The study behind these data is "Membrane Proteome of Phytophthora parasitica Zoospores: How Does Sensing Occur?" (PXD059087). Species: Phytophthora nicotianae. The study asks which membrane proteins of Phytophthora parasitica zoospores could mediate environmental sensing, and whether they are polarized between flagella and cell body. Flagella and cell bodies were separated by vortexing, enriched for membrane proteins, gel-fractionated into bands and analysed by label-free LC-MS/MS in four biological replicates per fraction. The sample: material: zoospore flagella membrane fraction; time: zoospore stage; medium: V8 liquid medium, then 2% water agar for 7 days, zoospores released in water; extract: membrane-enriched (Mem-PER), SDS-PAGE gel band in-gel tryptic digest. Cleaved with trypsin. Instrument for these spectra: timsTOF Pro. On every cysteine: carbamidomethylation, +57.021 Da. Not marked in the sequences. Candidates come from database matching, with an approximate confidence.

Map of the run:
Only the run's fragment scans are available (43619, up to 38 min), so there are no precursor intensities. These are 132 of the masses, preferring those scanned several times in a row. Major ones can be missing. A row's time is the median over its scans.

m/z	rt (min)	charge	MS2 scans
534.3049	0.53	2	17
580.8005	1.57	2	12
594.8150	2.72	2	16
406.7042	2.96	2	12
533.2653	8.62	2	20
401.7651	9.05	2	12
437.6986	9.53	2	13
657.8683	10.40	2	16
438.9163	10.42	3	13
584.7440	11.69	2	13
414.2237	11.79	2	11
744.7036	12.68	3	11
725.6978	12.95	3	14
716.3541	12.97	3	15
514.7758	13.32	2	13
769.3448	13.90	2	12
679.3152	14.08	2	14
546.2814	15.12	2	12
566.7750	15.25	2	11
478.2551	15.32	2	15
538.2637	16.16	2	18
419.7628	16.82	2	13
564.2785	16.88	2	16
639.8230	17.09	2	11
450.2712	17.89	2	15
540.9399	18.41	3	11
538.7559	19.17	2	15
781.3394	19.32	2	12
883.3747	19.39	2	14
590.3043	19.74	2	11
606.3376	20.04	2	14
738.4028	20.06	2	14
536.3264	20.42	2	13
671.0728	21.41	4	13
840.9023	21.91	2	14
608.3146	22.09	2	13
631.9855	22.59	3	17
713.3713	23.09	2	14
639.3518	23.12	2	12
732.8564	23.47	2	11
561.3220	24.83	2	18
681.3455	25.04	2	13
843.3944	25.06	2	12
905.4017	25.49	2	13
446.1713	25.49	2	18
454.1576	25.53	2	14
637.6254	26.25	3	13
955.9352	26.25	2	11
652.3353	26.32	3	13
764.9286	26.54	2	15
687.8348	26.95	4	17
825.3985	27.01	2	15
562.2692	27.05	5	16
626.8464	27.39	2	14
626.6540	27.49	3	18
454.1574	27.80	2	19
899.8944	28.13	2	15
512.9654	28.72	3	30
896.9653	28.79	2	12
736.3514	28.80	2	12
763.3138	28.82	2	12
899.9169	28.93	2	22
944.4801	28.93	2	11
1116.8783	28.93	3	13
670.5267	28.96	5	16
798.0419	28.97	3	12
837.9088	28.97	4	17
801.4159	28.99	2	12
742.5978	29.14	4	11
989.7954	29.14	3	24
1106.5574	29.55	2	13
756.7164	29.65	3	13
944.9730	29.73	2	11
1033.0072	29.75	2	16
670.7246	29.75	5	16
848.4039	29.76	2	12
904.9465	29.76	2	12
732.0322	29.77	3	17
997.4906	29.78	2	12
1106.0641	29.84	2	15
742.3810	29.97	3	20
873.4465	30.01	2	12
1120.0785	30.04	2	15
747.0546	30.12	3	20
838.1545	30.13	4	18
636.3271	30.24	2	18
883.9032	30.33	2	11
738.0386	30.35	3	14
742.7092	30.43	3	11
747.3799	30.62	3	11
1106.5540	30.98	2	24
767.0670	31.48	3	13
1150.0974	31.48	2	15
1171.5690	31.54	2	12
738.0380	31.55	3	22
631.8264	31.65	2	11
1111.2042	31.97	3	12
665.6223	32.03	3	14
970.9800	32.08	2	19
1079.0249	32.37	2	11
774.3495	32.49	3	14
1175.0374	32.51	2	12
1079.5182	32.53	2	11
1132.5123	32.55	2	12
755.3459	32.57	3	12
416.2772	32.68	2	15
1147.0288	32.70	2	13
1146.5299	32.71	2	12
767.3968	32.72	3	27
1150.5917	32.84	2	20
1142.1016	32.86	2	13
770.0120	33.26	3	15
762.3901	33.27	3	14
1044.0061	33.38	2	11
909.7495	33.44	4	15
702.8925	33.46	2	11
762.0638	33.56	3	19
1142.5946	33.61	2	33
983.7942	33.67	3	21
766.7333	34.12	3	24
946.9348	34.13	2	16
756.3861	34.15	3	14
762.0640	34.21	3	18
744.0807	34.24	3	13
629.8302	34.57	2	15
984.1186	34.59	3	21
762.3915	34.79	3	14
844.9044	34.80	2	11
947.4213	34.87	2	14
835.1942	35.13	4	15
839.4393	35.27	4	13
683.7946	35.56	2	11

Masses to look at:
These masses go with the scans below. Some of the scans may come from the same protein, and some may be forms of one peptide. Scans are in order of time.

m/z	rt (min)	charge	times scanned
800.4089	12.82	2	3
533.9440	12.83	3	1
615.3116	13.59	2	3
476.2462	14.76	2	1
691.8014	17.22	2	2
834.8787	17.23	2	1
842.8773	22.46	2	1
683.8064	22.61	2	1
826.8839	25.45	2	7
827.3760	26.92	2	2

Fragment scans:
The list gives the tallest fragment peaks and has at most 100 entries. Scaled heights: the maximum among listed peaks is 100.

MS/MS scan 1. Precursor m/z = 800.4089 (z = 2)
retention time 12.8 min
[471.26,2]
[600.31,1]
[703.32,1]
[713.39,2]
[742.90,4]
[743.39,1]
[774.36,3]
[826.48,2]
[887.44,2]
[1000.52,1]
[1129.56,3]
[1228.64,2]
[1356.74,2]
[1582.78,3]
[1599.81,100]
Fragment matches: 471.26 [b4]; 600.31 [b5]; 703.32 [y6]; 713.39 [b6]; 742.90 [y13²⁺]; 774.36 [y7]; 826.48 [b7]; 887.44 [y8]; 1000.52 [y9]; 1129.56 [y10]; 1228.64 [y11]; 1356.74 [y12]; 1599.81 [prec]
Interpretation: DQKVEIIANDQGNR
Conf.: 0.99
Alternative assignments: nothing close
Protein: Luminal-binding protein (L914_04062, W2LNS6)

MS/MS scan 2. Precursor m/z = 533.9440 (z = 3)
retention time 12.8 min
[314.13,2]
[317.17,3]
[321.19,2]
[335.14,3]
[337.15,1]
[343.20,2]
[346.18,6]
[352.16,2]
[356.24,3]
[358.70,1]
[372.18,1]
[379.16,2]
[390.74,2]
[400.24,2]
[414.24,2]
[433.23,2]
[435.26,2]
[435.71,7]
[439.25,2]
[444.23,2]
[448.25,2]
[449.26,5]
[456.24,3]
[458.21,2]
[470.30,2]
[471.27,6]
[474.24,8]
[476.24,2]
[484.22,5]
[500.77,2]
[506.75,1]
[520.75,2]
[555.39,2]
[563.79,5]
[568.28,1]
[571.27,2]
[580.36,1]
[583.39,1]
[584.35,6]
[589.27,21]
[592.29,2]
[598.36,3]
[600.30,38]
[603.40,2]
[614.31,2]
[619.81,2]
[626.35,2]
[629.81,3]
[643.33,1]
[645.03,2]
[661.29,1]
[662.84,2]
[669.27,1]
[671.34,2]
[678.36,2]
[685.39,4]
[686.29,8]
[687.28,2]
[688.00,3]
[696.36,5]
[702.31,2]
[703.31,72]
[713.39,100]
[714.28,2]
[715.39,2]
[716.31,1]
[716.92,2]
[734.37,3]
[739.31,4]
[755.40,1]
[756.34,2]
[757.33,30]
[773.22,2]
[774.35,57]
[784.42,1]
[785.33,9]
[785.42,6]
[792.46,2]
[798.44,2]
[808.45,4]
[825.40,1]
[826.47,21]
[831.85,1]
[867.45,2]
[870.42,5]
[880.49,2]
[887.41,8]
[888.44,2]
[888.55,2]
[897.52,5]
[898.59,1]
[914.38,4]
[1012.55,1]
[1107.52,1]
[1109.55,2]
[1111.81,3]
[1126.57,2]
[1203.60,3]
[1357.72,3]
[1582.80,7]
The same neutral mass as scan 1, in a different charge state and at about the same time. The peaks in common include scan 1's b5, b6, b7, y6 and y7.
Fragment matches: 346.18 [y3]; 352.16 [y6²⁺]; 372.18 [b3]; 379.16 [y7-NH3²⁺]; 435.71 [y8-NH3²⁺]; 449.26 [b8²⁺]; 470.30 [internal-KVEI]; 474.24 [y4]; 500.77 [y9²⁺]; 563.79 [b10²⁺]; 571.27 [y5-H2O]; 589.27 [y5]; 600.30 [b5]; 685.39 [a6]; 686.29 [y6-NH3]; 696.36 [b6-NH3]; 703.31 [y6]; 713.39 [b6]; 734.37 [y13-NH3²⁺]; 756.34 [y7-H2O]; 757.33 [y7-NH3]; 774.35 [y7]; 808.45 [b7-H2O]; 826.47 [b7]; 870.42 [y8-NH3]; 880.49 [b8-NH3]; 897.52 [b8]; 1109.55 [b10-NH3]; 1126.57 [b10]
Interpretation: DQKVEIIANDQGNR
Conf.: 0.99
Alternative assignments: nothing close
Protein: Luminal-binding protein (L914_04062, W2LNS6)

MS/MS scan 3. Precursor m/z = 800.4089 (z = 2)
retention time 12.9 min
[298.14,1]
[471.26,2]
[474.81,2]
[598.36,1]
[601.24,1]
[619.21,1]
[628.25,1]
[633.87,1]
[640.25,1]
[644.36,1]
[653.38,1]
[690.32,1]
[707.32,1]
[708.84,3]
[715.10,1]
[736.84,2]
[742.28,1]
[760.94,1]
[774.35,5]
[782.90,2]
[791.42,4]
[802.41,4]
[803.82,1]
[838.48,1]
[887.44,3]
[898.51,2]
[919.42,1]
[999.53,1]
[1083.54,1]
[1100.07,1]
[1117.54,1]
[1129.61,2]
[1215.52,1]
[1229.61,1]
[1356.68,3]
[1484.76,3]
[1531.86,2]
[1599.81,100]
The same precursor as scan 1 and at about the same time. Shared peaks include that scan's b4, y7 and y8.
Fragment matches: 471.26 [b4]; 774.35 [y7]; 887.44 [y8]; 1484.76 [y13]; 1599.81 [prec]
Interpretation: DQKVEIIANDQGNR
Conf.: 0.90
Alternative assignments: nothing close
Protein: Luminal-binding protein (L914_04062, W2LNS6)

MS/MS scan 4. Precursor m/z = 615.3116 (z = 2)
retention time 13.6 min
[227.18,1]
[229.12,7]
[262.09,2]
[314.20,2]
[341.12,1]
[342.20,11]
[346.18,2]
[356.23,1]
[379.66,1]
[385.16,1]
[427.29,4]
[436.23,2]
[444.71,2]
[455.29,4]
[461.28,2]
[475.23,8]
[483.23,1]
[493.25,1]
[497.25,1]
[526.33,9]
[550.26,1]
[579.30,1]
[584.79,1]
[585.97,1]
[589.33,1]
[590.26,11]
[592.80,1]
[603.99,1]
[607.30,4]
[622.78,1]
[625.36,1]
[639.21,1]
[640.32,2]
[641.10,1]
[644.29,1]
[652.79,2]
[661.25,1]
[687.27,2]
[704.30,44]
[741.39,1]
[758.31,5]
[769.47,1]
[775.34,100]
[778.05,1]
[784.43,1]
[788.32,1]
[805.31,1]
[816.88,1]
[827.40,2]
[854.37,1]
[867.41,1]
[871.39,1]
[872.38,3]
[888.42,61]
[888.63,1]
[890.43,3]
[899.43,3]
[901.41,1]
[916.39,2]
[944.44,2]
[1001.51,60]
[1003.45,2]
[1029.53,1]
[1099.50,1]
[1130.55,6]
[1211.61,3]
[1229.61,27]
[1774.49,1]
Fragment matches: 227.18 [internal-II]; 229.12 [b2]; 342.20 [b3]; 346.18 [y3]; 379.66 [y7-NH3²⁺]; 444.71 [y8²⁺]; 455.29 [b4]; 475.23 [y4]; 526.33 [b5]; 590.26 [y5]; 687.27 [y6-NH3]; 704.30 [y6]; 758.31 [y7-NH3]; 775.34 [y7]; 867.41 [b8-NH3]; 871.39 [y8-NH3]; 888.42 [y8]; 1001.51 [y9]; 1130.55 [y10]; 1229.61 [prec]
Interpretation: VEIIANDQ(deam)GNR
Conf.: 0.90
Alternative assignments: nothing close
Protein: Luminal-binding protein (L914_04062, W2LNS6)

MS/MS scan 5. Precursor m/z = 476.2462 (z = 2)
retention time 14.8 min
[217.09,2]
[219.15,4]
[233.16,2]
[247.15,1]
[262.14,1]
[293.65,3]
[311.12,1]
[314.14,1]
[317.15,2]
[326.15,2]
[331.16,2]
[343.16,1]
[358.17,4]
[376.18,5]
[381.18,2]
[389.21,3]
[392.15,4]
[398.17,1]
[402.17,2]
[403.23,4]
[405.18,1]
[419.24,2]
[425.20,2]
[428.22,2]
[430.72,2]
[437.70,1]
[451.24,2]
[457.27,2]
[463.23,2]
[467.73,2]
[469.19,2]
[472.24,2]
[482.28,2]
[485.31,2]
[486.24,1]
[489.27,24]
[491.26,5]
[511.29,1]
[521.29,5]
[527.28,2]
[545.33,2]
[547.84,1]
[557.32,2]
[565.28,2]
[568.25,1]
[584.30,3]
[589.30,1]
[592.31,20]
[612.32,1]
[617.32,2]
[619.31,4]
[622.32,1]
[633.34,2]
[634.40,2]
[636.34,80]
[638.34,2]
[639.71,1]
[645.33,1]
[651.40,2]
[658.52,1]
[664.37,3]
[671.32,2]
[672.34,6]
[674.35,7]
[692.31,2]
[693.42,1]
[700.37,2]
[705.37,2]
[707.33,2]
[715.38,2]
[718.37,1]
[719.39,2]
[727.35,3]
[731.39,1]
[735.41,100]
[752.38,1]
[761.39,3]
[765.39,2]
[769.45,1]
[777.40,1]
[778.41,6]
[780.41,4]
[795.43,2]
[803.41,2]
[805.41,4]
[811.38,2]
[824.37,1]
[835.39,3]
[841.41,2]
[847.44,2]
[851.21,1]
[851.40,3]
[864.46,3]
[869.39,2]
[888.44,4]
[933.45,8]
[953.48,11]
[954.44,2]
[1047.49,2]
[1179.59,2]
Fragment matches: 219.15 [internal-VF-CO]; 247.15 [internal-VF]; 262.14 [y2]; 343.16 [internal-LND]; 358.17 [y3-H2O]; 376.18 [y3]; 467.73 [prec-NH3²⁺]; 472.24 [y4-NH3]; 489.27 [y4]; 619.31 [y5-NH3]; 636.34 [y5]; 672.34 [b6-H2O]; 718.37 [y6-NH3]; 735.41 [y6]; 847.44 [y7-NH3]
Interpretation: SEVFLNDK
Conf.: 0.98
Alternative assignments: nothing close
Protein: Phosphodiesterase (AM588_10003121, A0A0W8D516)

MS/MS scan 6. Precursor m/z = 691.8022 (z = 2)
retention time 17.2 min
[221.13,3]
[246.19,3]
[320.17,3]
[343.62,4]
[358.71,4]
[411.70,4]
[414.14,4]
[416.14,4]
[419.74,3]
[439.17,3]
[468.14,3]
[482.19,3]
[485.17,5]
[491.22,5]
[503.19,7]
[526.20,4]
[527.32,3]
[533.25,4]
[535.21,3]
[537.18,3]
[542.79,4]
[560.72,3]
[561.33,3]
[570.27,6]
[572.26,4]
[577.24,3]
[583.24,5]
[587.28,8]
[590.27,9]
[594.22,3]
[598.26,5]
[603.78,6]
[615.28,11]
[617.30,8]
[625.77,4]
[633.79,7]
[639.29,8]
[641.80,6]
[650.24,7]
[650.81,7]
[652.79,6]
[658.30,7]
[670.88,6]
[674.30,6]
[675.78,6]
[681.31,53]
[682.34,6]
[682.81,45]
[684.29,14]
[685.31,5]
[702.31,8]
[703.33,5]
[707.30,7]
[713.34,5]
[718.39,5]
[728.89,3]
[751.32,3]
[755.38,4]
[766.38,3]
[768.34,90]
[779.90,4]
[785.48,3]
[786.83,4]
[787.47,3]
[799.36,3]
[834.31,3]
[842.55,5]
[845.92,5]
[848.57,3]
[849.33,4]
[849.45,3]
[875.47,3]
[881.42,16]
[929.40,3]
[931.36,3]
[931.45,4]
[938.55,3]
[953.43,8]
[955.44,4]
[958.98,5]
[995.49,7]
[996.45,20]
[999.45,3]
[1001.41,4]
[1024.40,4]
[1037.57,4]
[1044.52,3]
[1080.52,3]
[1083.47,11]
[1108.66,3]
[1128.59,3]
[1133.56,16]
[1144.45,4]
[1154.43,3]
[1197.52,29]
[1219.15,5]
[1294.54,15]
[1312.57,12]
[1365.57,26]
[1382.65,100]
Fragment matches: 485.17 [b5-NH3]; 587.28 [a6]; 590.27 [y10-H2O²⁺]; 598.26 [b6-NH3]; 615.28 [b6]; 681.31 [y5]; 682.81 [prec-H2O²⁺]; 684.29 [b7-H2O]; 702.31 [b7]; 751.32 [y6-NH3]; 768.34 [y6]; 799.36 [b8]; 881.42 [y7]; 929.40 [b9-NH3]; 996.45 [y8]; 1083.47 [y9]; 1197.52 [y10]; 1294.54 [y11-NH3]
Interpretation: ANNSDISPFM(ox)DR
Conf.: 0.99
Alternative assignments: nothing close
Protein: Phosphodiesterase (AM588_10003121, A0A0W8D516)

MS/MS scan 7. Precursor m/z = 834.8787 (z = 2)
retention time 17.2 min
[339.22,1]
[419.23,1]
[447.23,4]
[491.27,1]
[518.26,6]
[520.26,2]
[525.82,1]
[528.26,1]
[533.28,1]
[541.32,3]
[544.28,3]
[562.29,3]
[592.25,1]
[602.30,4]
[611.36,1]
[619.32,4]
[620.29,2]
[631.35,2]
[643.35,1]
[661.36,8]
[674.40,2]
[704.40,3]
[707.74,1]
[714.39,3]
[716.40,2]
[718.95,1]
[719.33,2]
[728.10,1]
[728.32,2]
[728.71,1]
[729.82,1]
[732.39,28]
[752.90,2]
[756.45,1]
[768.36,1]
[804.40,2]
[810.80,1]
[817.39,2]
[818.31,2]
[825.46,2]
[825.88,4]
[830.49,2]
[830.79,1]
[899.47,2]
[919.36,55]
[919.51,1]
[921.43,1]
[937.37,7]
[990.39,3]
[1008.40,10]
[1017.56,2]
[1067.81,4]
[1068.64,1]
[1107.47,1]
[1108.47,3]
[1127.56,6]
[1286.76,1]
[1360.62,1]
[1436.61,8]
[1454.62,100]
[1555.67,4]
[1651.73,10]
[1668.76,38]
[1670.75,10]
Fragment matches: 518.26 [internal-PSYVA]; 544.28 [b5-H2O]; 562.29 [b5]; 643.35 [b6-H2O]; 661.36 [b6]; 704.40 [a7]; 714.39 [b7-H2O]; 732.39 [b7]; 825.88 [prec-H2O²⁺]; 919.36 [y7-H2O]; 937.37 [y7]; 990.39 [y8-H2O]; 1008.40 [y8]; 1107.47 [y9]; 1436.61 [y12-H2O]; 1454.62 [y12]; 1555.67 [y13]; 1668.76 [prec]
Interpretation: ITPSYVAW(ox)DSNDER
Conf.: 0.35
Alternative assignments: nothing close
Protein: Luminal-binding protein (L914_04062, W2LNS6), if the peptide is right

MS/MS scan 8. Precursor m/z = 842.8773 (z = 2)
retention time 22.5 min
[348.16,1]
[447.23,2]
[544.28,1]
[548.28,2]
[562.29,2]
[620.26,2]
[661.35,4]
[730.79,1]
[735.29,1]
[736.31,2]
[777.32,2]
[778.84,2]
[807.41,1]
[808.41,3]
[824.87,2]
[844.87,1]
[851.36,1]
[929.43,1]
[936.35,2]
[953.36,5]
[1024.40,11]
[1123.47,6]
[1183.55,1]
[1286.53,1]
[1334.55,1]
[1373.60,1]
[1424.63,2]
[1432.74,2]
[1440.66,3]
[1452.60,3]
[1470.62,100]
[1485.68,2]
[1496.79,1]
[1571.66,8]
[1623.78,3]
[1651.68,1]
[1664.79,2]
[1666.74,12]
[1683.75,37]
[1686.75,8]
Fragment matches: 348.16 [internal-PSY]; 447.23 [internal-PSYV]; 544.28 [b5-H2O]; 562.29 [b5]; 620.26 [y5]; 661.35 [b6]; 735.29 [y6]; 777.32 [y13-H2O²⁺]; 953.36 [y7]; 1024.40 [y8]; 1123.47 [y9]; 1286.53 [y10]; 1452.60 [y12-H2O]; 1470.62 [y12]; 1571.66 [y13]
Interpretation: ITPSYVAW(diox)DSNDER
Conf.: 0.90
Alternative assignments: nothing close
Protein: Luminal-binding protein (L914_04062, W2LNS6)

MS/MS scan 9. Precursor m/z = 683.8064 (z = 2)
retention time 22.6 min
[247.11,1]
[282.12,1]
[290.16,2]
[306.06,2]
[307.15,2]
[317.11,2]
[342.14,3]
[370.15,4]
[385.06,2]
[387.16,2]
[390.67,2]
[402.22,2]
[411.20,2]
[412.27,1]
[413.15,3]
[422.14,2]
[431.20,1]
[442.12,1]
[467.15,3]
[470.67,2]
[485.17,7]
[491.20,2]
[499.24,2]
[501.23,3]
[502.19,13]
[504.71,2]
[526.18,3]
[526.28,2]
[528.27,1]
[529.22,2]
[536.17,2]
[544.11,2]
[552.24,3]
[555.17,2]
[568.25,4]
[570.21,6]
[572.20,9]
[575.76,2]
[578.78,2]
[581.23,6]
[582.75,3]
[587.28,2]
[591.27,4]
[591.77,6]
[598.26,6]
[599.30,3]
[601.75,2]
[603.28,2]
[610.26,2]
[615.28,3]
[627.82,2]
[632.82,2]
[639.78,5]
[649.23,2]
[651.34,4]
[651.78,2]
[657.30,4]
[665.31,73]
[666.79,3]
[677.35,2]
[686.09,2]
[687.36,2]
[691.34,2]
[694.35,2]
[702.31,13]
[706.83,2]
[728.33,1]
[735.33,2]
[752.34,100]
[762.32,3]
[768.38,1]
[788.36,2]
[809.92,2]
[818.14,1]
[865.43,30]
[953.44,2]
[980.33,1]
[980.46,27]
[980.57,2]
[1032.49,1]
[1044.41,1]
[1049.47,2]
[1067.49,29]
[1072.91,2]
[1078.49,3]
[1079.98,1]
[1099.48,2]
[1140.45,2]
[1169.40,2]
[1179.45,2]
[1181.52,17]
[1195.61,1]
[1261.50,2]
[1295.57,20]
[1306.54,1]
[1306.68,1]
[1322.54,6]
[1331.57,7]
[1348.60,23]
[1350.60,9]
Against scan 6, this peptide measures about 15.99 Da lighter. Recurring here: that scan's b6 and b7. Shifted by that mass: scan 6's y5 to 665.31, y6 to 752.34, y7 to 865.43, y8 to 980.46, y9 to 1067.49.
Fragment matches: 282.12 [b3-H2O]; 387.16 [b4]; 485.17 [b5-NH3]; 491.20 [internal-PFMD]; 502.19 [b5]; 582.75 [y10-NH3²⁺]; 587.28 [a6]; 591.27 [y10²⁺]; 598.26 [b6-NH3]; 615.28 [b6]; 639.78 [y11-NH3²⁺]; 665.31 [y5]; 702.31 [b7]; 752.34 [y6]; 865.43 [y7]; 980.46 [y8]; 1049.47 [y9-H2O]; 1067.49 [y9]; 1181.52 [y10]; 1295.57 [y11]
Interpretation: ANNSDISPFMDR
Conf.: 0.99
Alternative assignments: nothing close
Protein: Phosphodiesterase (AM588_10003121, A0A0W8D516)

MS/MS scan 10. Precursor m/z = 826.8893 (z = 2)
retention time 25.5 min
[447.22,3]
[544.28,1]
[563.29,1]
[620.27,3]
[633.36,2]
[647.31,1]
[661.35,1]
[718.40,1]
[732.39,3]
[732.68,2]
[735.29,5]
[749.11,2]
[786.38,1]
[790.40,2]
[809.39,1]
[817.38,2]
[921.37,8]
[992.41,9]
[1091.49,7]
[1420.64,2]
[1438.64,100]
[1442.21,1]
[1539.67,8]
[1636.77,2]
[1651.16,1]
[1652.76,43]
Relative to scan 8, the neutral mass is about 31.98 Da lighter. The peaks in common include that scan's b6 and y6. Moved by the same mass: that scan's y7 to 921.37, y8 to 992.41, y9 to 1091.49, y12 to 1438.64, y13 to 1539.67.
Fragment matches: 447.22 [internal-PSYV]; 544.28 [b5-H2O]; 620.27 [y5]; 633.36 [a6]; 661.35 [b6]; 732.39 [b7]; 735.29 [y6]; 921.37 [y7]; 992.41 [y8]; 1091.49 [y9]; 1438.64 [y12]; 1539.67 [y13]; 1652.76 [prec]
Interpretation: ITPSYVAWDSNDER
Conf.: 0.99
Alternative assignments: nothing close
Protein: Luminal-binding protein (L914_04062, W2LNS6)

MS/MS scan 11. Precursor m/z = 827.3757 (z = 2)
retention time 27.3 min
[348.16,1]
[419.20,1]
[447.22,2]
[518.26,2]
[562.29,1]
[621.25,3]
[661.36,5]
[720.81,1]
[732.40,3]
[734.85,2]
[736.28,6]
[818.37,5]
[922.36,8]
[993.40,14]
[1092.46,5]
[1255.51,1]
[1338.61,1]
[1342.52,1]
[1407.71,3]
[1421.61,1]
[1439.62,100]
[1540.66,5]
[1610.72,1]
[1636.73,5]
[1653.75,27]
Relative to scan 10, this peptide measures about 0.97 Da heavier. The peaks in common include that scan's b6 and b7. Moved by the same mass: that scan's y5 to 621.25, y6 to 736.28, y7 to 922.36, y8 to 993.40, y9 to 1092.46.
Fragment matches: 348.16 [internal-PSY]; 419.20 [y3]; 447.22 [internal-PSYV]; 518.26 [internal-PSYVA]; 562.29 [b5]; 621.25 [y5]; 661.36 [b6]; 732.40 [b7]; 736.28 [y6]; 818.37 [prec-H2O²⁺]; 922.36 [y7]; 993.40 [y8]; 1092.46 [y9]; 1255.51 [y10]; 1421.61 [y12-H2O]; 1439.62 [y12]; 1540.66 [y13]; 1653.75 [prec]
Interpretation: ITPSYVAWDSN(deam)DER
Conf.: 0.95
Alternative assignments: nothing close
Protein: Luminal-binding protein (L914_04062, W2LNS6)

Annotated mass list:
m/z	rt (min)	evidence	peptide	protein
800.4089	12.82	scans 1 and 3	DQKVEIIANDQGNR	Luminal-binding protein (W2LNS6)
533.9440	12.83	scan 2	DQKVEIIANDQGNR	Luminal-binding protein (W2LNS6)
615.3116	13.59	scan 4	VEIIANDQ(deam)GNR	Luminal-binding protein (W2LNS6)
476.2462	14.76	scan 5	SEVFLNDK	Phosphodiesterase (A0A0W8D516)
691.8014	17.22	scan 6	ANNSDISPFM(ox)DR	Phosphodiesterase (A0A0W8D516)
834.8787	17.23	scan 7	ITPSYVAW(ox)DSNDER (only a guess)	Luminal-binding protein (W2LNS6), if the peptide is right
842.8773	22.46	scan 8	ITPSYVAW(diox)DSNDER	Luminal-binding protein (W2LNS6)
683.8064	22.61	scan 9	ANNSDISPFMDR	Phosphodiesterase (A0A0W8D516)
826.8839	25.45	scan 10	ITPSYVAWDSNDER	Luminal-binding protein (W2LNS6)
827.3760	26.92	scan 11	ITPSYVAWDSN(deam)DER	Luminal-binding protein (W2LNS6)

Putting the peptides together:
- Scans 1, 2, 3, 4, 8, 10 and 11: 3 peptides of Luminal-binding protein (L914_04062, W2LNS6). These scans cover residues 48-75 of its 658 residues. Scan 7 may belong here too.
- Scans 5, 6 and 9: 2 peptides of Phosphodiesterase (AM588_10003121, A0A0W8D516). These scans cover residues 770-781 and 844-851 of its 855 residues.